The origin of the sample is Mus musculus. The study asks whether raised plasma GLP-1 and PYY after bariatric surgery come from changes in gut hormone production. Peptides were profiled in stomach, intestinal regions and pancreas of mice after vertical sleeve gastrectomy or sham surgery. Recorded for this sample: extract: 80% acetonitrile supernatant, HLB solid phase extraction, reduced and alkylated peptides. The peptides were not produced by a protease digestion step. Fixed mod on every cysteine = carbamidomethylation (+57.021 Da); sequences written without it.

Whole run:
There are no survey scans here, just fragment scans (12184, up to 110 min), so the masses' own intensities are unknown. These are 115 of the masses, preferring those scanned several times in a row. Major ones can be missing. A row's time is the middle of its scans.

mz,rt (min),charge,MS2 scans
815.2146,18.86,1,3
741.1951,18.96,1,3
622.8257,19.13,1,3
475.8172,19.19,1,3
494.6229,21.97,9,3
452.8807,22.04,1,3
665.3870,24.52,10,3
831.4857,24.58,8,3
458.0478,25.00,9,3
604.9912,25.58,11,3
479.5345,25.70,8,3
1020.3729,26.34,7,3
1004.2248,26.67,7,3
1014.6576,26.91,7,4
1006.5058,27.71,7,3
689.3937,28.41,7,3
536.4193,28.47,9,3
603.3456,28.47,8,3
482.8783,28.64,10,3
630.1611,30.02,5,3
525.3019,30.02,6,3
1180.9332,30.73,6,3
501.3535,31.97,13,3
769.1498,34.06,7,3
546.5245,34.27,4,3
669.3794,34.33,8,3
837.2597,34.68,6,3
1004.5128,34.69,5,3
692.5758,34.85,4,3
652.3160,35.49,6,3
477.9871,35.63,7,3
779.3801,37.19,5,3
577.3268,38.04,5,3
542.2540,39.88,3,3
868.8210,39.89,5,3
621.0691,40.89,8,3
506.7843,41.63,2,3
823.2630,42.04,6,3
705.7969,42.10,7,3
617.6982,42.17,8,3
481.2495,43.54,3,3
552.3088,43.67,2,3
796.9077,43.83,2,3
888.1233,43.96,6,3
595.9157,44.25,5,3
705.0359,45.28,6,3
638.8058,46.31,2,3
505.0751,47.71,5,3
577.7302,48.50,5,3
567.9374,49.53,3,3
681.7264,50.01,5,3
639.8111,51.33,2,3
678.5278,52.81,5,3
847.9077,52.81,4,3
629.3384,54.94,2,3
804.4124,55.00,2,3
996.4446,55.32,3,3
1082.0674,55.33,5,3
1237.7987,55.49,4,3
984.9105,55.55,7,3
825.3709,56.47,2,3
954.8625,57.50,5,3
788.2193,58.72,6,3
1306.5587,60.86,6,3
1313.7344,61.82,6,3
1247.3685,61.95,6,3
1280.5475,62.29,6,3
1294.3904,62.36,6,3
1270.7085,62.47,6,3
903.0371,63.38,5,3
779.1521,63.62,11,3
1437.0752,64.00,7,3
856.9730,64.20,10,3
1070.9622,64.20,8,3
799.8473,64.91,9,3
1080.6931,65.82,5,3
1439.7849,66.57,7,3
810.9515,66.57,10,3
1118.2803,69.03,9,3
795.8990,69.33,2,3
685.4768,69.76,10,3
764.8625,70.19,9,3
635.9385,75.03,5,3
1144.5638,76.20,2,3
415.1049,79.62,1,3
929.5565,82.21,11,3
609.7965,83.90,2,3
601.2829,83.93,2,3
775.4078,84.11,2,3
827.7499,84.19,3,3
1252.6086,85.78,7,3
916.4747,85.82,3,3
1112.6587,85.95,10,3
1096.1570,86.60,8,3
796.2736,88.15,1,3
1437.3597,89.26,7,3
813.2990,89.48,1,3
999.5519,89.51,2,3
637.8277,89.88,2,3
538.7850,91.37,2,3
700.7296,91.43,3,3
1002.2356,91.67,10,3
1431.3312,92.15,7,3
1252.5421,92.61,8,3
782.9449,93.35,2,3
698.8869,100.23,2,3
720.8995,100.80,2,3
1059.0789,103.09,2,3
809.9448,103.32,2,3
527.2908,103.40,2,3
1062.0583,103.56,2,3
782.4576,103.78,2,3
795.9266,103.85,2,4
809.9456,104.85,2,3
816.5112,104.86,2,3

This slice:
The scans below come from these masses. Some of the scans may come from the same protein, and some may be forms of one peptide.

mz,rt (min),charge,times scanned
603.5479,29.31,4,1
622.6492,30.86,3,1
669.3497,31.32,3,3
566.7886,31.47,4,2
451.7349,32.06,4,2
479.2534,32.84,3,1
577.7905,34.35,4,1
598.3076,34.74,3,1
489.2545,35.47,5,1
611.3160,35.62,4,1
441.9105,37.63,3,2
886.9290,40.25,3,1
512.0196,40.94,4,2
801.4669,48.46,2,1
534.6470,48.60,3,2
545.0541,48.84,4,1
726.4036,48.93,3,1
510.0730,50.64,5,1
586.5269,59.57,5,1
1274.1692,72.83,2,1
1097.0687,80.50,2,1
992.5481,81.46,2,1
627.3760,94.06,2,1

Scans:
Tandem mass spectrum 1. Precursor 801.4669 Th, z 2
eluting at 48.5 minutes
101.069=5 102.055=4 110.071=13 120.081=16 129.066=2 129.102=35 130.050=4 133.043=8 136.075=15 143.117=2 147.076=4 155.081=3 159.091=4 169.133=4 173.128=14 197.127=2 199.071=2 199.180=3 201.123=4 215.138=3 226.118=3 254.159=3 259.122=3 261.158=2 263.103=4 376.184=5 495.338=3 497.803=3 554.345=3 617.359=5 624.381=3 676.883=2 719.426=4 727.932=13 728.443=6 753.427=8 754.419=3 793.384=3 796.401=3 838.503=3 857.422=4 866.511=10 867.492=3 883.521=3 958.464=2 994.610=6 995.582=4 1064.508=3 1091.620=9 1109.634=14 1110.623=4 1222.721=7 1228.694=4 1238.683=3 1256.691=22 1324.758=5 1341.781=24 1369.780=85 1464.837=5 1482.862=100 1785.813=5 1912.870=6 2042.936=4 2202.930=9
Putative peptide: PRKIEEIKDFLLT
How sure: high
Other contenders: n/a
Source protein: Large ribosomal subunit protein eL38 (Rpl38, Q9JJI8)
Interpreted peaks:
101.069=5(unknown) 102.055=4(y1-H2O) 110.071=13(unknown) 120.081=16(imm. F) 129.066=2(unknown) 129.102=35(unknown) 130.050=4(unknown) 133.043=8(unknown) 136.075=15(unknown) 143.117=2(unknown) 147.076=4(unknown) 155.081=3(unknown) 159.091=4(unknown) 169.133=4(unknown) 173.128=14(unknown) 197.127=2(unknown) 199.071=2(unknown) 199.180=3(unknown) 201.123=4(unknown) 215.138=3(y2-H2O) 226.118=3(unknown) 254.159=3(b2) 259.122=3(unknown) 261.158=2(int. FL) 263.103=4(int. DF) 376.184=5(int. DFL) 495.338=3(b4) 497.803=3(b8^2+) 554.345=3(unknown) 617.359=5(unknown) 624.381=3(b5) 676.883=2(b11-NH3^2+) 719.426=4(unknown) 727.932=13(unknown) 728.443=6(unknown) 753.427=8(b6) 754.419=3(unknown) 793.384=3(unknown) 796.401=3(unknown) 838.503=3(unknown) 857.422=4(unknown) 866.511=10(b7) 867.492=3(unknown) 883.521=3(unknown) 958.464=2(unknown) 994.610=6(b8) 995.582=4(unknown) 1064.508=3(unknown) 1091.620=9(b9-H2O) 1109.634=14(b9) 1110.623=4(unknown) 1222.721=7(unknown) 1228.694=4(a10) 1238.683=3(b10-H2O) 1256.691=22(b10) 1324.758=5(unknown) 1341.781=24(a11) 1369.780=85(b11) 1464.837=5(b12-H2O) 1482.862=100(b12) 1785.813=5(unknown) 1912.870=6(unknown) 2042.936=4(unknown) 2202.930=9(unknown)

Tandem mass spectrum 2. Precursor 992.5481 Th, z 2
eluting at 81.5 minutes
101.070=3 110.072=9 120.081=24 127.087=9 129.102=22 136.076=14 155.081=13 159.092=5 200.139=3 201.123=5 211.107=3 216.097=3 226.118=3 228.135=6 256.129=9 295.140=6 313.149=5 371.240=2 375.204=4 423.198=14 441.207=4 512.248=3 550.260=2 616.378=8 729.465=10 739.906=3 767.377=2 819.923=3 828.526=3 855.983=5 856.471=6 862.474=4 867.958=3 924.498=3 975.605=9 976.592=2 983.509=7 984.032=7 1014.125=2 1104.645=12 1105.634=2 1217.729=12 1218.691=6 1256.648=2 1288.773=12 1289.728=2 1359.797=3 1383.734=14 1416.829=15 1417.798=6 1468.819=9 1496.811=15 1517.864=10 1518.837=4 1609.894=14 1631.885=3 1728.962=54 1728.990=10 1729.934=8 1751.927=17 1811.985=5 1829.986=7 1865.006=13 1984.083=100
Putative peptide: GPTPNTGAALEFVLRNILT
How sure: high
Other contenders: n/a
Source protein: Collagen alpha-3(VI) chain (Col6a3, E9PWQ3)
Interpreted peaks:
101.070=3(unknown) 110.072=9(unknown) 120.081=24(imm. F) 127.087=9(a2) 129.102=22(unknown) 136.076=14(unknown) 155.081=13(b2) 159.092=5(unknown) 200.139=3(unknown) 201.123=5(unknown) 211.107=3(unknown) 216.097=3(int. NT) 226.118=3(unknown) 228.135=6(a3) 256.129=9(b3) 295.140=6(int. TPN-H2O) 313.149=5(int. TPN) 371.240=2(unknown) 375.204=4(unknown) 423.198=14(unknown) 441.207=4(int. PNTGA) 512.248=3(int. PNTGAA) 550.260=2(b6-H2O) 616.378=8(y5) 729.465=10(y6) 739.906=3(unknown) 767.377=2(b9) 819.923=3(b16^2+) 828.526=3(y7) 855.983=5(y16-H2O^2+) 856.471=6(y16-NH3^2+) 862.474=4(unknown) 867.958=3(b17-NH3^2+) 924.498=3(b18-NH3^2+) 975.605=9(y8) 976.592=2(unknown) 983.509=7(unknown) 984.032=7(p-NH3^2+) 1014.125=2(unknown) 1104.645=12(y9) 1105.634=2(unknown) 1217.729=12(y10) 1218.691=6(unknown) 1256.648=2(unknown) 1288.773=12(y11) 1289.728=2(unknown) 1359.797=3(y12) 1383.734=14(unknown) 1416.829=15(y13) 1417.798=6(unknown) 1468.819=9(unknown) 1496.811=15(unknown) 1517.864=10(y14) 1518.837=4(unknown) 1609.894=14(unknown) 1631.885=3(y15) 1728.962=54(y16) 1728.990=10(unknown) 1729.934=8(unknown) 1751.927=17(b17) 1811.985=5(y17-H2O) 1829.986=7(y17) 1865.006=13(b18) 1984.083=100(p)

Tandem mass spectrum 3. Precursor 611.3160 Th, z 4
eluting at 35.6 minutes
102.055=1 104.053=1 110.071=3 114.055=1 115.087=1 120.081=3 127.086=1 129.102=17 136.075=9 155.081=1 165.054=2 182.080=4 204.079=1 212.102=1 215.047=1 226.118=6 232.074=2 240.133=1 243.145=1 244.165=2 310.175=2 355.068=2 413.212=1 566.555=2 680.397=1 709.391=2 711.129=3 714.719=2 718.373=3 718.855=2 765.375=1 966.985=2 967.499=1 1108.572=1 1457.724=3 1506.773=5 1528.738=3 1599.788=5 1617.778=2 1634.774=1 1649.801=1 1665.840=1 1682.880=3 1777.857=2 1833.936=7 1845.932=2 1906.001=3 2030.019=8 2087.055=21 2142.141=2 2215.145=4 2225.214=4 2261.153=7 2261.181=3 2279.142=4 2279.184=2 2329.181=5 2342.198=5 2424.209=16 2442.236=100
Putative peptide: (ac)-ANKGPSYGMSREVQSKIEKKY
How sure: high
Other contenders: n/a
Source protein: Transgelin (Tagln, P37804)
Interpreted peaks:
102.055=1(imm. E) 104.053=1(imm. M) 110.071=3(unknown) 114.055=1(b1) 115.087=1(unknown) 120.081=3(unknown) 127.086=1(unknown) 129.102=17(unknown) 136.075=9(imm. Y) 155.081=1(unknown) 165.054=2(unknown) 182.080=4(y1) 204.079=1(unknown) 212.102=1(unknown) 215.047=1(unknown) 226.118=6(unknown) 232.074=2(unknown) 240.133=1(unknown) 243.145=1(unknown) 244.165=2(unknown) 310.175=2(y2) 355.068=2(unknown) 413.212=1(b4) 566.555=2(unknown) 680.397=1(y5) 709.391=2(unknown) 711.129=3(unknown) 714.719=2(unknown) 718.373=3(unknown) 718.855=2(unknown) 765.375=1(unknown) 966.985=2(y16^2+) 967.499=1(unknown) 1108.572=1(unknown) 1457.724=3(unknown) 1506.773=5(unknown) 1528.738=3(unknown) 1599.788=5(unknown) 1617.778=2(unknown) 1634.774=1(b15) 1649.801=1(unknown) 1665.840=1(y14-NH3) 1682.880=3(y14) 1777.857=2(unknown) 1833.936=7(unknown) 1845.932=2(y15) 1906.001=3(unknown) 2030.019=8(y17) 2087.055=21(y18) 2142.141=2(unknown) 2215.145=4(y19) 2225.214=4(unknown) 2261.153=7(unknown) 2261.181=3(b20) 2279.142=4(unknown) 2279.184=2(unknown) 2329.181=5(y20) 2342.198=5(unknown) 2424.209=16(unknown) 2442.236=100(p)

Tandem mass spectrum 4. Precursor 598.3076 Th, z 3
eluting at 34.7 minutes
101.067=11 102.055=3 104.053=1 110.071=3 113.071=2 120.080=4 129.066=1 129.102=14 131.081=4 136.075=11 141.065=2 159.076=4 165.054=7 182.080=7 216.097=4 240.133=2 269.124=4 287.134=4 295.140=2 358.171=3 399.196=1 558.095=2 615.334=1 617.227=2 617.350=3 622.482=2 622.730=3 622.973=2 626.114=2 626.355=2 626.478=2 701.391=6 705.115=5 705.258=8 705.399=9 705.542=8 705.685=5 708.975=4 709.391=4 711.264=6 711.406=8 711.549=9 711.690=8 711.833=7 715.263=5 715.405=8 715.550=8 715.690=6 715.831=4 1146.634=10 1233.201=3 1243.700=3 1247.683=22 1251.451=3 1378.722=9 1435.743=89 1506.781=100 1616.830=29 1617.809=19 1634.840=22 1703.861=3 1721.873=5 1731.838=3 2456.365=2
Putative peptide: ASQAGMTGYGRPRQIIS
How sure: fairly high
Other contenders: n/a
Source protein: Transgelin (Tagln, P37804)
Interpreted peaks:
101.067=11(unknown) 102.055=3(unknown) 104.053=1(imm. M) 110.071=3(unknown) 113.071=2(unknown) 120.080=4(unknown) 129.066=1(int. AG) 129.102=14(unknown) 131.081=4(a2) 136.075=11(imm. Y) 141.065=2(b2-H2O) 159.076=4(b2) 165.054=7(unknown) 182.080=7(unknown) 216.097=4(int. SQ) 240.133=2(unknown) 269.124=4(b3-H2O) 287.134=4(b3) 295.140=2(unknown) 358.171=3(b4) 399.196=1(unknown) 558.095=2(unknown) 615.334=1(y11-H2O^2+) 617.227=2(unknown) 617.350=3(unknown) 622.482=2(unknown) 622.730=3(unknown) 622.973=2(unknown) 626.114=2(unknown) 626.355=2(unknown) 626.478=2(unknown) 701.391=6(unknown) 705.115=5(unknown) 705.258=8(unknown) 705.399=9(unknown) 705.542=8(unknown) 705.685=5(unknown) 708.975=4(unknown) 709.391=4(unknown) 711.264=6(unknown) 711.406=8(unknown) 711.549=9(unknown) 711.690=8(unknown) 711.833=7(unknown) 715.263=5(unknown) 715.405=8(unknown) 715.550=8(unknown) 715.690=6(unknown) 715.831=4(unknown) 1146.634=10(y10) 1233.201=3(unknown) 1243.700=3(unknown) 1247.683=22(y11) 1251.451=3(unknown) 1378.722=9(y12) 1435.743=89(y13) 1506.781=100(y14) 1616.830=29(y15-H2O) 1617.809=19(y15-NH3) 1634.840=22(y15) 1703.861=3(y16-H2O) 1721.873=5(y16) 1731.838=3(unknown) 2456.365=2(unknown)

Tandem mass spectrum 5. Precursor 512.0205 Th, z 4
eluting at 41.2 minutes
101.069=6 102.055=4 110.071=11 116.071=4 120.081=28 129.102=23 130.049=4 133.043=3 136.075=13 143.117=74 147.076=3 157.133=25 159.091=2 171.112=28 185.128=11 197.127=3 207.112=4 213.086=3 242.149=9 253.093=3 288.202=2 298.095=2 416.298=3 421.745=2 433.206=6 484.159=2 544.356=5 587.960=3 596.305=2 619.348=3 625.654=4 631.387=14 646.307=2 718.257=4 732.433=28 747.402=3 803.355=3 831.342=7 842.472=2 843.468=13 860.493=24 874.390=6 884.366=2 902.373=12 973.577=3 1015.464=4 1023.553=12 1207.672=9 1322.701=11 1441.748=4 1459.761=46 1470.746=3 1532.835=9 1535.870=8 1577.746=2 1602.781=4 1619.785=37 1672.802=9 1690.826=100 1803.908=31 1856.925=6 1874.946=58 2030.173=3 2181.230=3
Putative peptide: GLAIACHDSFIQTSQKRI
How sure: high
Other contenders: n/a
Source protein: Protein S100-A11 (S100a11, P50543)
Interpreted peaks:
101.069=6(imm. Q) 102.055=4(unknown) 110.071=11(imm. H) 116.071=4(unknown) 120.081=28(imm. F) 129.102=23(unknown) 130.049=4(unknown) 133.043=3(imm. C(cam)) 136.075=13(unknown) 143.117=74(a2) 147.076=3(unknown) 157.133=25(int. LA-CO) 159.091=2(unknown) 171.112=28(b2) 185.128=11(int. LA) 197.127=3(unknown) 207.112=4(unknown) 213.086=3(unknown) 242.149=9(b3) 253.093=3(int. HD) 288.202=2(y2) 298.095=2(int. CH) 416.298=3(y3) 421.745=2(y7-H2O^2+) 433.206=6(unknown) 484.159=2(int. ACHD) 544.356=5(y4) 587.960=3(unknown) 596.305=2(unknown) 619.348=3(unknown) 625.654=4(y16^3+) 631.387=14(y5) 646.307=2(unknown) 718.257=4(unknown) 732.433=28(y6) 747.402=3(unknown) 803.355=3(unknown) 831.342=7(unknown) 842.472=2(unknown) 843.468=13(y7-NH3) 860.493=24(y7) 874.390=6(unknown) 884.366=2(unknown) 902.373=12(unknown) 973.577=3(y8) 1015.464=4(unknown) 1023.553=12(unknown) 1207.672=9(y10) 1322.701=11(y11) 1441.748=4(y12-H2O) 1459.761=46(y12) 1470.746=3(unknown) 1532.835=9(unknown) 1535.870=8(unknown) 1577.746=2(unknown) 1602.781=4(unknown) 1619.785=37(y13) 1672.802=9(y14-H2O) 1690.826=100(y14) 1803.908=31(y15) 1856.925=6(y16-H2O) 1874.946=58(y16) 2030.173=3(unknown) 2181.230=3(unknown)

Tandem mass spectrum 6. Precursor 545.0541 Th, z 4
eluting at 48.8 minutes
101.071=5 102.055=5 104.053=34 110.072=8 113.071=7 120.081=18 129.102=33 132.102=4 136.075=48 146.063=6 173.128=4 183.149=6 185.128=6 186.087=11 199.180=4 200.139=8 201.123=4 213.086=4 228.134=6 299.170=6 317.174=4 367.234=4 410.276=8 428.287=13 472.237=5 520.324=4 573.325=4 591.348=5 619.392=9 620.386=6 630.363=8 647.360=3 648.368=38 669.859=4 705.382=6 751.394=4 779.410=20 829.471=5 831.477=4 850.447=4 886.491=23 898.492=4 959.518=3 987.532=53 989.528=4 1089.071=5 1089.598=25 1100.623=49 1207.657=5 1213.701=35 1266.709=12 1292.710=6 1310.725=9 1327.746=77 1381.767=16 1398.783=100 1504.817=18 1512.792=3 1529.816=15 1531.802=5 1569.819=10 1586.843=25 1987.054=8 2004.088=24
Putative peptide: KVVTYGMANLLTGPKRNLMA
How sure: high
Other contenders: n/a
Source protein: Synaptic vesicle membrane protein VAT-1 homolog (Vat1, Q62465)
Interpreted peaks:
101.071=5(unknown) 102.055=5(unknown) 104.053=34(imm. M) 110.072=8(unknown) 113.071=7(unknown) 120.081=18(unknown) 129.102=33(unknown) 132.102=4(unknown) 136.075=48(imm. Y) 146.063=6(unknown) 173.128=4(int. VT-CO) 183.149=6(unknown) 185.128=6(unknown) 186.087=11(int. AN) 199.180=4(unknown) 200.139=8(int. NL-CO) 201.123=4(int. VT) 213.086=4(unknown) 228.134=6(int. NL) 299.170=6(int. ANL) 317.174=4(unknown) 367.234=4(unknown) 410.276=8(b4-H2O) 428.287=13(b4) 472.237=5(unknown) 520.324=4(unknown) 573.325=4(unknown) 591.348=5(b5) 619.392=9(unknown) 620.386=6(unknown) 630.363=8(b6-H2O) 647.360=3(unknown) 648.368=38(b6) 669.859=4(unknown) 705.382=6(unknown) 751.394=4(unknown) 779.410=20(b7) 829.471=5(y7) 831.477=4(unknown) 850.447=4(b8) 886.491=23(y8) 898.492=4(unknown) 959.518=3(unknown) 987.532=53(y9) 989.528=4(unknown) 1089.071=5(unknown) 1089.598=25(unknown) 1100.623=49(y10) 1207.657=5(unknown) 1213.701=35(y11) 1266.709=12(unknown) 1292.710=6(unknown) 1310.725=9(y12-NH3) 1327.746=77(y12) 1381.767=16(y13-NH3) 1398.783=100(y13) 1504.817=18(unknown) 1512.792=3(y14-NH3) 1529.816=15(y14) 1531.802=5(unknown) 1569.819=10(y15-NH3) 1586.843=25(y15) 1987.054=8(unknown) 2004.088=24(unknown)

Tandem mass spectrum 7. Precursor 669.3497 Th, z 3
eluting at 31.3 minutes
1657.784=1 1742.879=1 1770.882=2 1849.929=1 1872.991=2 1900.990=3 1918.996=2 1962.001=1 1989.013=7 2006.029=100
Putative peptide: RGASQAGMTGYGRPRQIIS
How sure: low
Other contenders: n/a
Source protein: Transgelin (Tagln, P37804), if the peptide is right
Interpreted peaks:
1657.784=1(b16-NH3) 1742.879=1(unknown) 1770.882=2(b17-NH3) 1849.929=1(y18) 1872.991=2(a18) 1900.990=3(b18) 1918.996=2(unknown) 1962.001=1(unknown) 1989.013=7(unknown) 2006.029=100(p)

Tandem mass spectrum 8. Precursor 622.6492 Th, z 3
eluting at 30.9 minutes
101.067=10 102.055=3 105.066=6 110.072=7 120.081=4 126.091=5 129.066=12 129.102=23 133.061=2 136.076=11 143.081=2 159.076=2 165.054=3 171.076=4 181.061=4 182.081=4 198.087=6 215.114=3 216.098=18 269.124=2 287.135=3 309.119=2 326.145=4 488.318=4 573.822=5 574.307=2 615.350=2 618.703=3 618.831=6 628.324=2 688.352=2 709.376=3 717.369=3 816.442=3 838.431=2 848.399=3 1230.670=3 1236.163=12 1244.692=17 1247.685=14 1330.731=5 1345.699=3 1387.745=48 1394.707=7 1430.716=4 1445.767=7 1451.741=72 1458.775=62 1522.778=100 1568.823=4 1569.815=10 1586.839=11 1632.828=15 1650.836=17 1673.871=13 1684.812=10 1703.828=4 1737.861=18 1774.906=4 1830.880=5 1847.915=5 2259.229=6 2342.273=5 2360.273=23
Putative peptide: GASQAGM(ox)TGYGRPRQIIS
How sure: fairly high
Other contenders: n/a
Source protein: Transgelin (Tagln, P37804)
Interpreted peaks:
101.067=10(unknown) 102.055=3(unknown) 105.066=6(unknown) 110.072=7(unknown) 120.081=4(unknown) 126.091=5(unknown) 129.066=12(b2) 129.102=23(unknown) 133.061=2(unknown) 136.076=11(imm. Y) 143.081=2(unknown) 159.076=2(int. AS) 165.054=3(unknown) 171.076=4(unknown) 181.061=4(unknown) 182.081=4(unknown) 198.087=6(b3-H2O) 215.114=3(unknown) 216.098=18(b3) 269.124=2(int. ASQ-H2O) 287.135=3(int. ASQ) 309.119=2(unknown) 326.145=4(b4-H2O) 488.318=4(unknown) 573.822=5(y10^2+) 574.307=2(unknown) 615.350=2(unknown) 618.703=3(unknown) 618.831=6(unknown) 628.324=2(unknown) 688.352=2(unknown) 709.376=3(unknown) 717.369=3(y13-H2O^2+) 816.442=3(unknown) 838.431=2(unknown) 848.399=3(unknown) 1230.670=3(unknown) 1236.163=12(unknown) 1244.692=17(unknown) 1247.685=14(y11) 1330.731=5(unknown) 1345.699=3(unknown) 1387.745=48(y13-CH4SO) 1394.707=7(y12) 1430.716=4(unknown) 1445.767=7(unknown) 1451.741=72(y13) 1458.775=62(y14-CH4SO) 1522.778=100(y14) 1568.823=4(unknown) 1569.815=10(unknown) 1586.839=11(y15-CH4SO) 1632.828=15(y15-H2O) 1650.836=17(y15) 1673.871=13(y16-CH4SO) 1684.812=10(unknown) 1703.828=4(unknown) 1737.861=18(y16) 1774.906=4(unknown) 1830.880=5(unknown) 1847.915=5(unknown) 2259.229=6(unknown) 2342.273=5(unknown) 2360.273=23(unknown)

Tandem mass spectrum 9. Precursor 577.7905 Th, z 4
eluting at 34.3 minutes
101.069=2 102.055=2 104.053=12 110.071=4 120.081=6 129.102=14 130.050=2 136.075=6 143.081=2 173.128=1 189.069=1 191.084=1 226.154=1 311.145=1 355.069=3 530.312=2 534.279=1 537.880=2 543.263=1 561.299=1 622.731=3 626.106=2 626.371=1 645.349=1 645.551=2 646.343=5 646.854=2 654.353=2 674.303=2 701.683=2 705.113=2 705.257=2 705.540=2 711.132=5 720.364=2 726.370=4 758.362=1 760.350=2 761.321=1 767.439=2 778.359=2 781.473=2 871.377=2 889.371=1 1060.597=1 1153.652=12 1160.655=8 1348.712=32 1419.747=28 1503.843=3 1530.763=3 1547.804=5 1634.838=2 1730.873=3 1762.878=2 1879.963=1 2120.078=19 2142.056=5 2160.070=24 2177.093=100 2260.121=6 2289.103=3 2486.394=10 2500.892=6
Putative peptide: MGSNRGASQAGMTGYGRPRQII
How sure: fairly high
Other contenders: n/a
Source protein: Transgelin (Tagln, P37804)
Interpreted peaks:
101.069=2(unknown) 102.055=2(unknown) 104.053=12(imm. M) 110.071=4(unknown) 120.081=6(unknown) 129.102=14(unknown) 130.050=2(unknown) 136.075=6(imm. Y) 143.081=2(unknown) 173.128=1(unknown) 189.069=1(b2) 191.084=1(unknown) 226.154=1(unknown) 311.145=1(unknown) 355.069=3(unknown) 530.312=2(unknown) 534.279=1(unknown) 537.880=2(unknown) 543.263=1(unknown) 561.299=1(unknown) 622.731=3(unknown) 626.106=2(unknown) 626.371=1(unknown) 645.349=1(unknown) 645.551=2(unknown) 646.343=5(y11^2+) 646.854=2(unknown) 654.353=2(unknown) 674.303=2(b7) 701.683=2(unknown) 705.113=2(unknown) 705.257=2(unknown) 705.540=2(unknown) 711.132=5(unknown) 720.364=2(unknown) 726.370=4(y21^3+) 758.362=1(unknown) 760.350=2(unknown) 761.321=1(unknown) 767.439=2(unknown) 778.359=2(unknown) 781.473=2(unknown) 871.377=2(b9-H2O) 889.371=1(unknown) 1060.597=1(unknown) 1153.652=12(unknown) 1160.655=8(y10) 1348.712=32(y12) 1419.747=28(y13) 1503.843=3(unknown) 1530.763=3(unknown) 1547.804=5(y14) 1634.838=2(y15) 1730.873=3(unknown) 1762.878=2(unknown) 1879.963=1(unknown) 2120.078=19(y20) 2142.056=5(unknown) 2160.070=24(y21-NH3) 2177.093=100(y21) 2260.121=6(unknown) 2289.103=3(unknown) 2486.394=10(unknown) 2500.892=6(unknown)

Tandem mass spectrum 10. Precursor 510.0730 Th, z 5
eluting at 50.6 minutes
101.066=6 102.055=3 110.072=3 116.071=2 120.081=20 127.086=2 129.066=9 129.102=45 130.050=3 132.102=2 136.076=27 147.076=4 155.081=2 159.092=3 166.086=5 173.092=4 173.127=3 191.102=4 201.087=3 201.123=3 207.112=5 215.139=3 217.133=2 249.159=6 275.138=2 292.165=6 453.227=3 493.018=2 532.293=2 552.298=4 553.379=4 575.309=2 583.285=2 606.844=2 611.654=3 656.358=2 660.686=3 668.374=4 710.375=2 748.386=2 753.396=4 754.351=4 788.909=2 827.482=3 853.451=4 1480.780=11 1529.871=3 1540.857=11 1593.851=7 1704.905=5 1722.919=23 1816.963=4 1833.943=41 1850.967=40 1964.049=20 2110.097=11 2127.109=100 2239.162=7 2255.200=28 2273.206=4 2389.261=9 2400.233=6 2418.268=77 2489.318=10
Putative peptide: GAYKYIQELWRKKQSDVMRF
How sure: high
Other contenders: n/a
Source protein: Large ribosomal subunit protein eL15 (Rpl15, Q9CZM2)
Interpreted peaks:
101.066=6(unknown) 102.055=3(imm. E) 110.072=3(unknown) 116.071=2(unknown) 120.081=20(imm. F) 127.086=2(unknown) 129.066=9(b2) 129.102=45(unknown) 130.050=3(unknown) 132.102=2(unknown) 136.076=27(imm. Y) 147.076=4(unknown) 155.081=2(unknown) 159.092=3(imm. W) 166.086=5(y1) 173.092=4(unknown) 173.127=3(unknown) 191.102=4(unknown) 201.087=3(unknown) 201.123=3(unknown) 207.112=5(unknown) 215.139=3(unknown) 217.133=2(unknown) 249.159=6(unknown) 275.138=2(unknown) 292.165=6(int. YK) 453.227=3(y3) 493.018=2(unknown) 532.293=2(unknown) 552.298=4(y4) 553.379=4(unknown) 575.309=2(unknown) 583.285=2(b5) 606.844=2(unknown) 611.654=3(unknown) 656.358=2(unknown) 660.686=3(unknown) 668.374=4(unknown) 710.375=2(unknown) 748.386=2(unknown) 753.396=4(unknown) 754.351=4(y6) 788.909=2(unknown) 827.482=3(unknown) 853.451=4(y13-NH3^2+) 1480.780=11(y11) 1529.871=3(unknown) 1540.857=11(unknown) 1593.851=7(y12) 1704.905=5(y13-H2O) 1722.919=23(y13) 1816.963=4(unknown) 1833.943=41(y14-NH3) 1850.967=40(y14) 1964.049=20(y15) 2110.097=11(y16-NH3) 2127.109=100(y16) 2239.162=7(unknown) 2255.200=28(y17) 2273.206=4(unknown) 2389.261=9(unknown) 2400.233=6(unknown) 2418.268=77(y18) 2489.318=10(y19)

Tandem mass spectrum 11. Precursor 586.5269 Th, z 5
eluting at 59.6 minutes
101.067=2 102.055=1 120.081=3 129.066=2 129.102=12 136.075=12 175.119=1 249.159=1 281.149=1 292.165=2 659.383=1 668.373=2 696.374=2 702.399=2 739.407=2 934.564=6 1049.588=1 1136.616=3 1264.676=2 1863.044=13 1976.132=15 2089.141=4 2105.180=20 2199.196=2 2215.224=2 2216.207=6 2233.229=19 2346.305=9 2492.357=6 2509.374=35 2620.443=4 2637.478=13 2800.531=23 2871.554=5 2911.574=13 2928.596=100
Against scan 10, this peptide measures about 382.27 Da heavier. Shared peaks include that scan's b2. Moved by the same mass: that scan's y4 to 934.56 (y7 here), y6 to 1136.62 (y9 here), y11 to 1863.04 (y14 here), y12 to 1976.13 (y15 here), y13 to 2105.18 (y16 here).
Putative peptide: GAYKYIQELWRKKQSDVMRFLLR
How sure: high
Other contenders: n/a
Source protein: Large ribosomal subunit protein eL15 (Rpl15, Q9CZM2)
Interpreted peaks:
101.067=2(unknown) 102.055=1(imm. E) 120.081=3(imm. F) 129.066=2(b2) 129.102=12(unknown) 136.075=12(imm. Y) 175.119=1(y1) 249.159=1(unknown) 281.149=1(unknown) 292.165=2(int. YK) 659.383=1(y15^3+) 668.373=2(a6) 696.374=2(b6) 702.399=2(y16^3+) 739.407=2(unknown) 934.564=6(y7) 1049.588=1(y8) 1136.616=3(y9) 1264.676=2(y10) 1863.044=13(y14) 1976.132=15(y15) 2089.141=4(unknown) 2105.180=20(y16) 2199.196=2(unknown) 2215.224=2(y17-H2O) 2216.207=6(y17-NH3) 2233.229=19(y17) 2346.305=9(y18) 2492.357=6(y19-NH3) 2509.374=35(y19) 2620.443=4(y20-NH3) 2637.478=13(y20) 2800.531=23(y21) 2871.554=5(y22) 2911.574=13(unknown) 2928.596=100(p)

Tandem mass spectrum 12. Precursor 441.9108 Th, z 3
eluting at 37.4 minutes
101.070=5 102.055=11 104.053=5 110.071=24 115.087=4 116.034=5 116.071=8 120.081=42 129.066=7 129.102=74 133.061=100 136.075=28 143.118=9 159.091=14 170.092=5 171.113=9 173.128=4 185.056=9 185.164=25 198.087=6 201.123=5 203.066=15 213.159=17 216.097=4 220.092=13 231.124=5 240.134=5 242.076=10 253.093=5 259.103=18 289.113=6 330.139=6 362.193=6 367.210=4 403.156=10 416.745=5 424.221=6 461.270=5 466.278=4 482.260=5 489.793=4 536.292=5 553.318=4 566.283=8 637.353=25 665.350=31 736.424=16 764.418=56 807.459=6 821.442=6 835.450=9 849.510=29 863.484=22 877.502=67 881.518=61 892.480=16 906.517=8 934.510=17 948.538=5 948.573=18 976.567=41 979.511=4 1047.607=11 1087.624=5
Putative peptide: GGKHWVVIVAGSN
How sure: high
Other contenders: n/a
Source protein: Legumain (Lgmn, O89017)
Interpreted peaks:
101.070=5(int. AG-CO) 102.055=11(unknown) 104.053=5(unknown) 110.071=24(imm. H) 115.087=4(unknown) 116.034=5(y1-NH3) 116.071=8(unknown) 120.081=42(unknown) 129.066=7(int. AG) 129.102=74(unknown) 133.061=100(y1) 136.075=28(unknown) 143.118=9(int. VA-CO) 159.091=14(imm. W) 170.092=5(unknown) 171.113=9(int. VA) 173.128=4(unknown) 185.056=9(unknown) 185.164=25(int. VI-CO) 198.087=6(int. AGS-H2O) 201.123=5(unknown) 203.066=15(y2-NH3) 213.159=17(int. VI) 216.097=4(int. AGS) 220.092=13(y2) 231.124=5(unknown) 240.134=5(unknown) 242.076=10(unknown) 253.093=5(unknown) 259.103=18(y3-H2O) 289.113=6(unknown) 330.139=6(y4-H2O) 362.193=6(b4-H2O) 367.210=4(unknown) 403.156=10(unknown) 416.745=5(unknown) 424.221=6(unknown) 461.270=5(unknown) 466.278=4(unknown) 482.260=5(unknown) 489.793=4(unknown) 536.292=5(unknown) 553.318=4(unknown) 566.283=8(b5) 637.353=25(a6) 665.350=31(b6) 736.424=16(a7) 764.418=56(b7) 807.459=6(unknown) 821.442=6(unknown) 835.450=9(unknown) 849.510=29(a8) 863.484=22(unknown) 877.502=67(b8) 881.518=61(unknown) 892.480=16(unknown) 906.517=8(unknown) 934.510=17(unknown) 948.538=5(unknown) 948.573=18(a9) 976.567=41(b9) 979.511=4(unknown) 1047.607=11(b10) 1087.624=5(unknown)

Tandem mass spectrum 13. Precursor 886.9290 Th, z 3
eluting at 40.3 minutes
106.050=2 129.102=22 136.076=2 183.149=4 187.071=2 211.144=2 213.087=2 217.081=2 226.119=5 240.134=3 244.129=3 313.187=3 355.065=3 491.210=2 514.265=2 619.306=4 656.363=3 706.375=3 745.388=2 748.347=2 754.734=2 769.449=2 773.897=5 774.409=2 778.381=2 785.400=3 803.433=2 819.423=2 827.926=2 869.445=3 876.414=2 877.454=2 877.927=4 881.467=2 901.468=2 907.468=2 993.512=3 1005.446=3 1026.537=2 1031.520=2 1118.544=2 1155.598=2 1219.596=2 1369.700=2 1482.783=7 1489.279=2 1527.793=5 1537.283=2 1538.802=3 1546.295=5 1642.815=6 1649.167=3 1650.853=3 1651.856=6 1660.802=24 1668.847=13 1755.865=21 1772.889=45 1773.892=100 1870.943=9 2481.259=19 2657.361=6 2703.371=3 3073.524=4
Putative peptide: no reliable match

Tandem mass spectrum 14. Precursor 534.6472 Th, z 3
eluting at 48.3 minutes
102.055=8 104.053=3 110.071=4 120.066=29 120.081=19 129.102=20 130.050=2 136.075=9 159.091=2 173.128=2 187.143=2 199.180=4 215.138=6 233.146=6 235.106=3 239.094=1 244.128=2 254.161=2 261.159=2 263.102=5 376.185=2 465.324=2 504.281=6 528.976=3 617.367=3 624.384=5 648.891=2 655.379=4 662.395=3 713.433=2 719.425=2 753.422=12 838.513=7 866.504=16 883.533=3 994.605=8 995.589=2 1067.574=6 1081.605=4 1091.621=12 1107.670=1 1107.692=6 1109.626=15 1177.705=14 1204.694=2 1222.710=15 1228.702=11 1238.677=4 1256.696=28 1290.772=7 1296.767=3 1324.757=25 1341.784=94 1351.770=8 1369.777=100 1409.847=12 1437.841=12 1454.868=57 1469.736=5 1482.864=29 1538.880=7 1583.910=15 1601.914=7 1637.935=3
The same neutral mass as scan 1, in a different charge state and at about the same time. Recurring here: that scan's b5, b6, b7, b8, b9, b10, b11 and b12.
Putative peptide: PRKIEEIKDFLLT
How sure: high
Other contenders: n/a
Source protein: Large ribosomal subunit protein eL38 (Rpl38, Q9JJI8)
Interpreted peaks:
102.055=8(y1-H2O) 104.053=3(unknown) 110.071=4(unknown) 120.066=29(y1) 120.081=19(imm. F) 129.102=20(unknown) 130.050=2(unknown) 136.075=9(unknown) 159.091=2(unknown) 173.128=2(unknown) 187.143=2(unknown) 199.180=4(unknown) 215.138=6(y2-H2O) 233.146=6(y2) 235.106=3(int. DF-CO) 239.094=1(unknown) 244.128=2(int. KD) 254.161=2(b2) 261.159=2(int. FL) 263.102=5(int. DF) 376.185=2(int. DFL) 465.324=2(unknown) 504.281=6(int. IKDF) 528.976=3(p-NH3^3+) 617.367=3(unknown) 624.384=5(b5) 648.891=2(unknown) 655.379=4(unknown) 662.395=3(unknown) 713.433=2(unknown) 719.425=2(unknown) 753.422=12(b6) 838.513=7(a7) 866.504=16(b7) 883.533=3(unknown) 994.605=8(b8) 995.589=2(unknown) 1067.574=6(unknown) 1081.605=4(unknown) 1091.621=12(b9-H2O) 1107.670=1(unknown) 1107.692=6(unknown) 1109.626=15(b9) 1177.705=14(unknown) 1204.694=2(unknown) 1222.710=15(unknown) 1228.702=11(a10) 1238.677=4(b10-H2O) 1256.696=28(b10) 1290.772=7(unknown) 1296.767=3(unknown) 1324.757=25(unknown) 1341.784=94(a11) 1351.770=8(b11-H2O) 1369.777=100(b11) 1409.847=12(unknown) 1437.841=12(unknown) 1454.868=57(a12) 1469.736=5(unknown) 1482.864=29(b12) 1538.880=7(unknown) 1583.910=15(unknown) 1601.914=7(p) 1637.935=3(unknown)

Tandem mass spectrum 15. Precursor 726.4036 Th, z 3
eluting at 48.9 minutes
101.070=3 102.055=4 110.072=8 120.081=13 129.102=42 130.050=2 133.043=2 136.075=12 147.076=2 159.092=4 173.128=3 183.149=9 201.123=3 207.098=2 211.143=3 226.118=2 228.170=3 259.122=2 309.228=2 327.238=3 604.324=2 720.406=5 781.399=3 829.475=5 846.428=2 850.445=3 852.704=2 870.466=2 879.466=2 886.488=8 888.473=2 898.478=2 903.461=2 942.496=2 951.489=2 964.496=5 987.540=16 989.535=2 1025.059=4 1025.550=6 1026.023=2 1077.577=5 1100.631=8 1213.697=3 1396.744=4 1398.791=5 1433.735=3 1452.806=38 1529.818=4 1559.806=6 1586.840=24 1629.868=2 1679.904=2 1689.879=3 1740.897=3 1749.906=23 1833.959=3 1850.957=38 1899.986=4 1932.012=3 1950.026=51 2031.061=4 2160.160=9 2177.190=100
Same neutral mass as scan 6, at another charge and at about the same time. The peaks in common include scan 6's y7, y8, y9, y10, y11, y13, y14 and y15.
Putative peptide: KVVTYGMANLLTGPKRNLMA
How sure: high
Other contenders: n/a
Source protein: Synaptic vesicle membrane protein VAT-1 homolog (Vat1, Q62465)
Interpreted peaks:
101.070=3(unknown) 102.055=4(unknown) 110.072=8(unknown) 120.081=13(unknown) 129.102=42(unknown) 130.050=2(unknown) 133.043=2(unknown) 136.075=12(imm. Y) 147.076=2(unknown) 159.092=4(unknown) 173.128=3(int. VT-CO) 183.149=9(unknown) 201.123=3(int. VT) 207.098=2(unknown) 211.143=3(b2-NH3) 226.118=2(unknown) 228.170=3(b2) 259.122=2(unknown) 309.228=2(b3-H2O) 327.238=3(b3) 604.324=2(y5) 720.406=5(p-H2O^3+) 781.399=3(unknown) 829.475=5(y7) 846.428=2(unknown) 850.445=3(b8) 852.704=2(unknown) 870.466=2(unknown) 879.466=2(unknown) 886.488=8(y8) 888.473=2(unknown) 898.478=2(unknown) 903.461=2(unknown) 942.496=2(unknown) 951.489=2(unknown) 964.496=5(b9) 987.540=16(y9) 989.535=2(unknown) 1025.059=4(y19^2+) 1025.550=6(unknown) 1026.023=2(unknown) 1077.577=5(b10) 1100.631=8(y10) 1213.697=3(y11) 1396.744=4(unknown) 1398.791=5(y13) 1433.735=3(unknown) 1452.806=38(unknown) 1529.818=4(y14) 1559.806=6(unknown) 1586.840=24(y15) 1629.868=2(unknown) 1679.904=2(unknown) 1689.879=3(unknown) 1740.897=3(unknown) 1749.906=23(y16) 1833.959=3(y17-NH3) 1850.957=38(y17) 1899.986=4(unknown) 1932.012=3(y18-H2O) 1950.026=51(y18) 2031.061=4(y19-H2O) 2160.160=9(unknown) 2177.190=100(p)

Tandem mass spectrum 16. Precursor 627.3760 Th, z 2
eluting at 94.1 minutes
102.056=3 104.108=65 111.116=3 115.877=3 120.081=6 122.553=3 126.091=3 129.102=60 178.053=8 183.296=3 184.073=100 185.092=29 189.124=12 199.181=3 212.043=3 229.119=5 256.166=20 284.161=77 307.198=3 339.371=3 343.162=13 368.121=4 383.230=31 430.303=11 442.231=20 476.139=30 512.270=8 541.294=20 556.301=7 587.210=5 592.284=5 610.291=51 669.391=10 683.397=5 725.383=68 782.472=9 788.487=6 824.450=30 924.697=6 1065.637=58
Putative peptide: (ac)-AAVVENVVKLLG
How sure: high
Other contenders: n/a
Source protein: Zinc finger protein ubi-d4 (Dpf2, Q61103)
Interpreted peaks:
102.056=3(imm. E) 104.108=65(unknown) 111.116=3(unknown) 115.877=3(unknown) 120.081=6(unknown) 122.553=3(unknown) 126.091=3(unknown) 129.102=60(unknown) 178.053=8(unknown) 183.296=3(unknown) 184.073=100(unknown) 185.092=29(b2) 189.124=12(y2) 199.181=3(unknown) 212.043=3(unknown) 229.119=5(int. VE) 256.166=20(a3) 284.161=77(b3) 307.198=3(unknown) 339.371=3(unknown) 343.162=13(int. VEN) 368.121=4(unknown) 383.230=31(b4) 430.303=11(y4) 442.231=20(int. VVEN) 476.139=30(unknown) 512.270=8(b5) 541.294=20(unknown) 556.301=7(unknown) 587.210=5(unknown) 592.284=5(unknown) 610.291=51(unknown) 669.391=10(unknown) 683.397=5(unknown) 725.383=68(b7) 782.472=9(unknown) 788.487=6(unknown) 824.450=30(b8) 924.697=6(unknown) 1065.637=58(b10)

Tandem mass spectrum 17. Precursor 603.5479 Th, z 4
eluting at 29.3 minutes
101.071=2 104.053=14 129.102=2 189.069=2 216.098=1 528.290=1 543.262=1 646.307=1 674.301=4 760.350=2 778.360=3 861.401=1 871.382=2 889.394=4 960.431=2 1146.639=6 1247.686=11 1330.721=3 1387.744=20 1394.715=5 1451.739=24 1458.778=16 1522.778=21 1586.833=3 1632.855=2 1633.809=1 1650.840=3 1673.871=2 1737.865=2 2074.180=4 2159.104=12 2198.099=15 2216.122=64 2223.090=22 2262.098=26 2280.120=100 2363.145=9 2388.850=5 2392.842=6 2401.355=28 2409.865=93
Against scan 8, the neutral mass is about 545.24 Da heavier. The peaks in common include scan 8's y11, y12, y13, y14, y15 and y16. Moved by the same mass: scan 8's b2 to 674.30 (b7 here).
Putative peptide: MGSNRGASQAGM(ox)TGYGRPRQIIS
How sure: fairly high
Other contenders: n/a
Source protein: Transgelin (Tagln, P37804)
Interpreted peaks:
101.071=2(imm. Q) 104.053=14(imm. M) 129.102=2(unknown) 189.069=2(b2) 216.098=1(int. SQ) 528.290=1(unknown) 543.262=1(unknown) 646.307=1(a7) 674.301=4(b7) 760.350=2(unknown) 778.360=3(unknown) 861.401=1(a9) 871.382=2(b9-H2O) 889.394=4(b9) 960.431=2(b10) 1146.639=6(y10) 1247.686=11(y11) 1330.721=3(y12-CH4SO) 1387.744=20(y13-CH4SO) 1394.715=5(y12) 1451.739=24(y13) 1458.778=16(y14-CH4SO) 1522.778=21(y14) 1586.833=3(y15-CH4SO) 1632.855=2(unknown) 1633.809=1(y15-NH3) 1650.840=3(y15) 1673.871=2(y16-CH4SO) 1737.865=2(y16) 2074.180=4(unknown) 2159.104=12(y21-CH4SO) 2198.099=15(unknown) 2216.122=64(y22-CH4SO) 2223.090=22(y21) 2262.098=26(y22-H2O) 2280.120=100(y22) 2363.145=9(unknown) 2388.850=5(unknown) 2392.842=6(unknown) 2401.355=28(unknown) 2409.865=93(unknown)

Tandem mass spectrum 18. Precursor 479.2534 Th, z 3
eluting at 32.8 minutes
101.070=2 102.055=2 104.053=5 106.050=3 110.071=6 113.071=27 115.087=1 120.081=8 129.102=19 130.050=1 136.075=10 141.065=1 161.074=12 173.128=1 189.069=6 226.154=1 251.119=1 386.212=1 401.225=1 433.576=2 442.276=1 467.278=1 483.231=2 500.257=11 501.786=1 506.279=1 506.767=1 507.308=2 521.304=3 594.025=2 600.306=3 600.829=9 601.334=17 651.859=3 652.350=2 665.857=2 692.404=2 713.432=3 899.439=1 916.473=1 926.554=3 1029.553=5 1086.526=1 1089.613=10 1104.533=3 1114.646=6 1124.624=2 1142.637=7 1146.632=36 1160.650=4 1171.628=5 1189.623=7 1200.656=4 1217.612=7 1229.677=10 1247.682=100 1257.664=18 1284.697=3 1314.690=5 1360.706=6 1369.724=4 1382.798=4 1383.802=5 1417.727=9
Putative peptide: GMTGYGRPRQIIS
How sure: high
Other contenders: n/a
Source protein: Transgelin (Tagln, P37804)
Interpreted peaks:
101.070=2(imm. Q) 102.055=2(unknown) 104.053=5(imm. M) 106.050=3(y1) 110.071=6(unknown) 113.071=27(unknown) 115.087=1(unknown) 120.081=8(unknown) 129.102=19(unknown) 130.050=1(unknown) 136.075=10(imm. Y) 141.065=1(unknown) 161.074=12(a2) 173.128=1(unknown) 189.069=6(b2) 226.154=1(unknown) 251.119=1(unknown) 386.212=1(unknown) 401.225=1(unknown) 433.576=2(unknown) 442.276=1(unknown) 467.278=1(unknown) 483.231=2(unknown) 500.257=11(unknown) 501.786=1(unknown) 506.279=1(unknown) 506.767=1(unknown) 507.308=2(unknown) 521.304=3(unknown) 594.025=2(unknown) 600.306=3(b11-H2O^2+) 600.829=9(unknown) 601.334=17(unknown) 651.859=3(unknown) 652.350=2(unknown) 665.857=2(b12^2+) 692.404=2(unknown) 713.432=3(y6) 899.439=1(unknown) 916.473=1(unknown) 926.554=3(y8) 1029.553=5(unknown) 1086.526=1(b10-H2O) 1089.613=10(y9) 1104.533=3(b10) 1114.646=6(unknown) 1124.624=2(unknown) 1142.637=7(unknown) 1146.632=36(y10) 1160.650=4(unknown) 1171.628=5(unknown) 1189.623=7(a11) 1200.656=4(unknown) 1217.612=7(b11) 1229.677=10(y11-H2O) 1247.682=100(y11) 1257.664=18(unknown) 1284.697=3(unknown) 1314.690=5(unknown) 1360.706=6(y12-H2O) 1369.724=4(unknown) 1382.798=4(unknown) 1383.802=5(unknown) 1417.727=9(unknown)

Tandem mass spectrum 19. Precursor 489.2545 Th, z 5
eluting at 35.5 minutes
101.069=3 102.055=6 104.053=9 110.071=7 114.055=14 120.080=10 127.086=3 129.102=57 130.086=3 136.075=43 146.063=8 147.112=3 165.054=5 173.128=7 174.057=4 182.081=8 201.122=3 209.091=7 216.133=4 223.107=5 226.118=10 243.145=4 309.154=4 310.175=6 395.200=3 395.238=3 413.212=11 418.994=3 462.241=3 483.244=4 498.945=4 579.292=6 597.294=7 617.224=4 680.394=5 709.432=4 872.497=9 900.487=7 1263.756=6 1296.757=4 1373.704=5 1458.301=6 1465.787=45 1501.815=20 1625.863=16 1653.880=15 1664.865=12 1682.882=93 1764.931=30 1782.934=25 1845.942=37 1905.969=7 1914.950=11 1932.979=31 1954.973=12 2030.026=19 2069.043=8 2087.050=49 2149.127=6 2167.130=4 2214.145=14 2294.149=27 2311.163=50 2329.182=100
The same neutral mass as scan 3, at another charge and at about the same time. Recurring here: scan 3's y1, y2, y5, y14, y15, y17, y18 and y20.
Putative peptide: (ac)-ANKGPSYGMSREVQSKIEKKY
How sure: high
Other contenders: n/a
Source protein: Transgelin (Tagln, P37804)
Interpreted peaks:
101.069=3(unknown) 102.055=6(imm. E) 104.053=9(imm. M) 110.071=7(unknown) 114.055=14(b1) 120.080=10(unknown) 127.086=3(unknown) 129.102=57(unknown) 130.086=3(unknown) 136.075=43(imm. Y) 146.063=8(unknown) 147.112=3(unknown) 165.054=5(unknown) 173.128=7(unknown) 174.057=4(unknown) 182.081=8(y1) 201.122=3(unknown) 209.091=7(unknown) 216.133=4(int. SK) 223.107=5(unknown) 226.118=10(unknown) 243.145=4(int. NK) 309.154=4(unknown) 310.175=6(y2) 395.200=3(b4-H2O) 395.238=3(unknown) 413.212=11(b4) 418.994=3(unknown) 462.241=3(unknown) 483.244=4(unknown) 498.945=4(y12^3+) 579.292=6(unknown) 597.294=7(b6) 617.224=4(unknown) 680.394=5(y5) 709.432=4(unknown) 872.497=9(unknown) 900.487=7(unknown) 1263.756=6(unknown) 1296.757=4(unknown) 1373.704=5(unknown) 1458.301=6(unknown) 1465.787=45(unknown) 1501.815=20(unknown) 1625.863=16(y13) 1653.880=15(unknown) 1664.865=12(y14-H2O) 1682.882=93(y14) 1764.931=30(unknown) 1782.934=25(unknown) 1845.942=37(y15) 1905.969=7(unknown) 1914.950=11(y16-H2O) 1932.979=31(y16) 1954.973=12(unknown) 2030.026=19(y17) 2069.043=8(y18-H2O) 2087.050=49(y18) 2149.127=6(unknown) 2167.130=4(unknown) 2214.145=14(unknown) 2294.149=27(unknown) 2311.163=50(y20-H2O) 2329.182=100(y20)

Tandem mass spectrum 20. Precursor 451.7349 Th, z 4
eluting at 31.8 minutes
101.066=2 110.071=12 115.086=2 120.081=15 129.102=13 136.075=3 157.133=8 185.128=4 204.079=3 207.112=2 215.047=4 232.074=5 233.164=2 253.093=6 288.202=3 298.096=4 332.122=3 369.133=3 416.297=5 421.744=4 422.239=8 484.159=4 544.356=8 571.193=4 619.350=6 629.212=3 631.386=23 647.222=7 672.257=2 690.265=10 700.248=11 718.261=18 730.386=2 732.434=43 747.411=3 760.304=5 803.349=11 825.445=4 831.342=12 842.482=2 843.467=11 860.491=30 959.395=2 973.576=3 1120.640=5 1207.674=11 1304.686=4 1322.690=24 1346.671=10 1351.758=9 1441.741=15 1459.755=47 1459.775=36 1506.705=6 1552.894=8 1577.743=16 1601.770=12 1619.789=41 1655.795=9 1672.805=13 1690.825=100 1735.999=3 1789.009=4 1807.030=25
Compared with scan 5, the neutral mass is about 241.14 Da lighter. Shared peaks include scan 5's y6, y7, y8, y10, y11, y12, y13 and y14.
Putative peptide: IACHDSFIQTSQKRI
How sure: high
Other contenders: n/a
Source protein: Protein S100-A11 (S100a11, P50543)
Interpreted peaks:
101.066=2(unknown) 110.071=12(imm. H) 115.086=2(unknown) 120.081=15(imm. F) 129.102=13(unknown) 136.075=3(unknown) 157.133=8(a2) 185.128=4(b2) 204.079=3(int. AC-CO) 207.112=2(unknown) 215.047=4(unknown) 232.074=5(int. AC) 233.164=2(unknown) 253.093=6(int. HD) 288.202=3(y2) 298.096=4(int. CH) 332.122=3(unknown) 369.133=3(int. ACH) 416.297=5(y3) 421.744=4(y7-H2O^2+) 422.239=8(y7-NH3^2+) 484.159=4(int. ACHD) 544.356=8(y4) 571.193=4(unknown) 619.350=6(unknown) 629.212=3(unknown) 631.386=23(y5) 647.222=7(unknown) 672.257=2(unknown) 690.265=10(unknown) 700.248=11(unknown) 718.261=18(unknown) 730.386=2(y12^2+) 732.434=43(y6) 747.411=3(unknown) 760.304=5(unknown) 803.349=11(a7) 825.445=4(unknown) 831.342=12(b7) 842.482=2(y7-H2O) 843.467=11(y7-NH3) 860.491=30(y7) 959.395=2(unknown) 973.576=3(y8) 1120.640=5(y9) 1207.674=11(y10) 1304.686=4(y11-H2O) 1322.690=24(y11) 1346.671=10(unknown) 1351.758=9(unknown) 1441.741=15(y12-H2O) 1459.755=47(y12) 1459.775=36(unknown) 1506.705=6(unknown) 1552.894=8(unknown) 1577.743=16(unknown) 1601.770=12(y13-H2O) 1619.789=41(y13) 1655.795=9(b14-NH3) 1672.805=13(b14) 1690.825=100(y14) 1735.999=3(unknown) 1789.009=4(unknown) 1807.030=25(unknown)

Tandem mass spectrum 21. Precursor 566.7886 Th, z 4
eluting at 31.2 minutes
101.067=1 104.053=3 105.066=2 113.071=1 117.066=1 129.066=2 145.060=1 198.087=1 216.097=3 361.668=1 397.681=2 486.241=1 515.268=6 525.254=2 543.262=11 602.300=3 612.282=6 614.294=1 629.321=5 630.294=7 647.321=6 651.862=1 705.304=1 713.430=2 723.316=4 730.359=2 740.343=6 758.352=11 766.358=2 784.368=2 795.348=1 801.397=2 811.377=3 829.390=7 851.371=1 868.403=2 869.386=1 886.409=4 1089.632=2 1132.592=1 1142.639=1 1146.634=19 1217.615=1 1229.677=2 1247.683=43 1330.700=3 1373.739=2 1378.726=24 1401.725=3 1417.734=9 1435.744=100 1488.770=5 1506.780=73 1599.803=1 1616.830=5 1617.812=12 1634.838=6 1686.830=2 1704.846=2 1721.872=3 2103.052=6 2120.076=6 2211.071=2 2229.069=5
Compared with scan 4, this peptide measures about 471.22 Da heavier. The peaks in common include that scan's y10, y11, y12, y13, y14, y15 and y16. Moved by the same mass: scan 4's b2 to 630.29 (b7 here), b3 to 758.35 (b8 here), b4 to 829.39 (b9 here).
Putative peptide: GSNRGASQAGMTGYGRPRQIIS
How sure: high
Other contenders: n/a
Source protein: Transgelin (Tagln, P37804)
Interpreted peaks:
101.067=1(unknown) 104.053=3(imm. M) 105.066=2(unknown) 113.071=1(unknown) 117.066=1(a2) 129.066=2(int. GA) 145.060=1(b2) 198.087=1(int. SQ-H2O) 216.097=3(int. SQ) 361.668=1(unknown) 397.681=2(unknown) 486.241=1(unknown) 515.268=6(a6) 525.254=2(b6-H2O) 543.262=11(b6) 602.300=3(a7) 612.282=6(b7-H2O) 614.294=1(unknown) 629.321=5(unknown) 630.294=7(b7) 647.321=6(unknown) 651.862=1(unknown) 705.304=1(unknown) 713.430=2(y6) 723.316=4(unknown) 730.359=2(a8) 740.343=6(b8-H2O) 758.352=11(b8) 766.358=2(unknown) 784.368=2(unknown) 795.348=1(unknown) 801.397=2(a9) 811.377=3(b9-H2O) 829.390=7(b9) 851.371=1(unknown) 868.403=2(b10-H2O) 869.386=1(b10-NH3) 886.409=4(b10) 1089.632=2(unknown) 1132.592=1(unknown) 1142.639=1(unknown) 1146.634=19(y10) 1217.615=1(unknown) 1229.677=2(y11-H2O) 1247.683=43(y11) 1330.700=3(unknown) 1373.739=2(unknown) 1378.726=24(y12) 1401.725=3(unknown) 1417.734=9(y13-H2O) 1435.744=100(y13) 1488.770=5(y14-H2O) 1506.780=73(y14) 1599.803=1(unknown) 1616.830=5(y15-H2O) 1617.812=12(y15-NH3) 1634.838=6(y15) 1686.830=2(unknown) 1704.846=2(y16-NH3) 1721.872=3(y16) 2103.052=6(y20-NH3) 2120.076=6(y20) 2211.071=2(unknown) 2229.069=5(unknown)

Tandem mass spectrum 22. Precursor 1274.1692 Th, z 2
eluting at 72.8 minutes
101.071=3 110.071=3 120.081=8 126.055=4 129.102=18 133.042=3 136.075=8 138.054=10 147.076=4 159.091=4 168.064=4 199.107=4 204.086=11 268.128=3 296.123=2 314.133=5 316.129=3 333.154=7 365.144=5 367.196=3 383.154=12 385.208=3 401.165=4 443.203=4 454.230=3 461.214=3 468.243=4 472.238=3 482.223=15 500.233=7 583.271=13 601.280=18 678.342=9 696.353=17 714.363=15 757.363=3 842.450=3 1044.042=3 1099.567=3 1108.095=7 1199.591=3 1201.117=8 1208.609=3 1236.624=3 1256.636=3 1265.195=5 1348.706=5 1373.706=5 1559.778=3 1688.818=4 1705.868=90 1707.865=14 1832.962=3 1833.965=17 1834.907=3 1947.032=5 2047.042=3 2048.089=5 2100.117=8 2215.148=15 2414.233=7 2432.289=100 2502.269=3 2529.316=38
Putative peptide: DPTSVTLKPMEIRTFLASVQWQ
How sure: high
Other contenders: n/a
Source protein: Lysosomal alpha-mannosidase (Man2b1, O09159)
Interpreted peaks:
101.071=3(imm. Q) 110.071=3(unknown) 120.081=8(imm. F) 126.055=4(unknown) 129.102=18(unknown) 133.042=3(unknown) 136.075=8(unknown) 138.054=10(unknown) 147.076=4(y1) 159.091=4(imm. W) 168.064=4(unknown) 199.107=4(int. PT) 204.086=11(unknown) 268.128=3(unknown) 296.123=2(b3-H2O) 314.133=5(b3) 316.129=3(y2-NH3) 333.154=7(y2) 365.144=5(unknown) 367.196=3(unknown) 383.154=12(b4-H2O) 385.208=3(int. PTSV) 401.165=4(b4) 443.203=4(y3-H2O) 454.230=3(unknown) 461.214=3(y3) 468.243=4(unknown) 472.238=3(a5) 482.223=15(b5-H2O) 500.233=7(b5) 583.271=13(b6-H2O) 601.280=18(b6) 678.342=9(unknown) 696.353=17(b7-H2O) 714.363=15(b7) 757.363=3(unknown) 842.450=3(b8) 1044.042=3(unknown) 1099.567=3(b20-NH3^2+) 1108.095=7(b20^2+) 1199.591=3(b11) 1201.117=8(b21^2+) 1208.609=3(unknown) 1236.624=3(unknown) 1256.636=3(unknown) 1265.195=5(unknown) 1348.706=5(unknown) 1373.706=5(unknown) 1559.778=3(unknown) 1688.818=4(unknown) 1705.868=90(y14) 1707.865=14(unknown) 1832.962=3(unknown) 1833.965=17(y15) 1834.907=3(unknown) 1947.032=5(y16) 2047.042=3(unknown) 2048.089=5(y17) 2100.117=8(unknown) 2215.148=15(b20) 2414.233=7(unknown) 2432.289=100(y21) 2502.269=3(unknown) 2529.316=38(unknown)

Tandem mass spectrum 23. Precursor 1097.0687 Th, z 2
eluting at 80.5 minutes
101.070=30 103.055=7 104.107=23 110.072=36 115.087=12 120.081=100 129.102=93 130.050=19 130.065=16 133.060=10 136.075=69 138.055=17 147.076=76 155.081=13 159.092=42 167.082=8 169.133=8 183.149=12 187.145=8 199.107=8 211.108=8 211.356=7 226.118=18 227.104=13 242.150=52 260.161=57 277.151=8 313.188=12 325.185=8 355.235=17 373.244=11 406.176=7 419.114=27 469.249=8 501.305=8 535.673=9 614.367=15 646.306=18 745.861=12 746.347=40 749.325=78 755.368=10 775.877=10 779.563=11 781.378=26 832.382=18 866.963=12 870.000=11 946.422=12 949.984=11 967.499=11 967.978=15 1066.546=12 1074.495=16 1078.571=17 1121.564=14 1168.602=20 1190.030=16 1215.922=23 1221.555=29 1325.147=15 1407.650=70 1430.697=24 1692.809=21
Putative peptide: MARTWWNQFSVTALQLLQ
How sure: high
Other contenders: n/a
Source protein: Synaptic vesicle membrane protein VAT-1 homolog (Vat1, Q62465)
Interpreted peaks:
101.070=30(imm. Q) 103.055=7(unknown) 104.107=23(unknown) 110.072=36(unknown) 115.087=12(unknown) 120.081=100(imm. F) 129.102=93(unknown) 130.050=19(y1-NH3) 130.065=16(unknown) 133.060=10(unknown) 136.075=69(unknown) 138.055=17(unknown) 147.076=76(y1) 155.081=13(unknown) 159.092=42(imm. W) 167.082=8(unknown) 169.133=8(unknown) 183.149=12(unknown) 187.145=8(unknown) 199.107=8(unknown) 211.108=8(unknown) 211.356=7(unknown) 226.118=18(unknown) 227.104=13(unknown) 242.150=52(y2-H2O) 260.161=57(y2) 277.151=8(unknown) 313.188=12(int. ALQ) 325.185=8(unknown) 355.235=17(y3-H2O) 373.244=11(y3) 406.176=7(unknown) 419.114=27(unknown) 469.249=8(unknown) 501.305=8(y4) 535.673=9(unknown) 614.367=15(unknown) 646.306=18(b5) 745.861=12(b12-H2O^2+) 746.347=40(b12-NH3^2+) 749.325=78(unknown) 755.368=10(unknown) 775.877=10(unknown) 779.563=11(unknown) 781.378=26(b13-H2O^2+) 832.382=18(b6) 866.963=12(unknown) 870.000=11(unknown) 946.422=12(b7) 949.984=11(unknown) 967.499=11(b16^2+) 967.978=15(unknown) 1066.546=12(unknown) 1074.495=16(b8) 1078.571=17(unknown) 1121.564=14(unknown) 1168.602=20(unknown) 1190.030=16(unknown) 1215.922=23(unknown) 1221.555=29(b9) 1325.147=15(unknown) 1407.650=70(b11) 1430.697=24(unknown) 1692.809=21(b14)

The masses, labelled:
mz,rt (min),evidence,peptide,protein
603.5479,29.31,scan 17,MGSNRGASQAGM(ox)TGYGRPRQIIS,Tagln
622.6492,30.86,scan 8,GASQAGM(ox)TGYGRPRQIIS,Tagln
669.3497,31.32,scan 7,RGASQAGMTGYGRPRQIIS (uncertain),"Tagln, if the peptide is right"
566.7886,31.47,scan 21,GSNRGASQAGMTGYGRPRQIIS,Tagln
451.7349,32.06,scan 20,IACHDSFIQTSQKRI,S100a11
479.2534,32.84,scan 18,GMTGYGRPRQIIS,Tagln
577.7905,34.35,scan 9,MGSNRGASQAGMTGYGRPRQII,Tagln
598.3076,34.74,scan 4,ASQAGMTGYGRPRQIIS,Tagln
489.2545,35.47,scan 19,(ac)-ANKGPSYGMSREVQSKIEKKY,Tagln
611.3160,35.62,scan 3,(ac)-ANKGPSYGMSREVQSKIEKKY,Tagln
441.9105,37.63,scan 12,GGKHWVVIVAGSN,Lgmn
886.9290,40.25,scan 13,not assigned,-
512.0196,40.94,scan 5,GLAIACHDSFIQTSQKRI,S100a11
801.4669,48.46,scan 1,PRKIEEIKDFLLT,Rpl38
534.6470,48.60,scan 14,PRKIEEIKDFLLT,Rpl38
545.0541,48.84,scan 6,KVVTYGMANLLTGPKRNLMA,Vat1
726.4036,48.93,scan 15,KVVTYGMANLLTGPKRNLMA,Vat1
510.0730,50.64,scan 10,GAYKYIQELWRKKQSDVMRF,Rpl15
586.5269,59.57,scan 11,GAYKYIQELWRKKQSDVMRFLLR,Rpl15
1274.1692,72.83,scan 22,DPTSVTLKPMEIRTFLASVQWQ,Man2b1
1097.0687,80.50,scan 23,MARTWWNQFSVTALQLLQ,Vat1
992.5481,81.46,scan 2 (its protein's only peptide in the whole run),GPTPNTGAALEFVLRNILT,Col6a3 (rests on one peptide)
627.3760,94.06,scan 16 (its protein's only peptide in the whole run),(ac)-AAVVENVVKLLG,Dpf2 (rests on one peptide)

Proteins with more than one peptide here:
- Scans 3, 4, 8, 9, 17, 18, 19 and 21: 7 peptides of Transgelin (Tagln, P37804). These scans cover residues 2-22 and 179-201 of its 201 residues. Scan 7 may belong here too.
- Scans 5 and 20: 2 peptides of Protein S100-A11 (S100a11, P50543). These scans cover residues 81-98 of its 98 residues.
- Scans 6, 15 and 23: 2 peptides of Synaptic vesicle membrane protein VAT-1 homolog (Vat1, Q62465). These scans cover residues 294-331 of its 406 residues.
- Scans 10 and 11: 2 peptides of Large ribosomal subunit protein eL15 (Rpl15, Q9CZM2). These scans cover residues 2-24 of its 204 residues.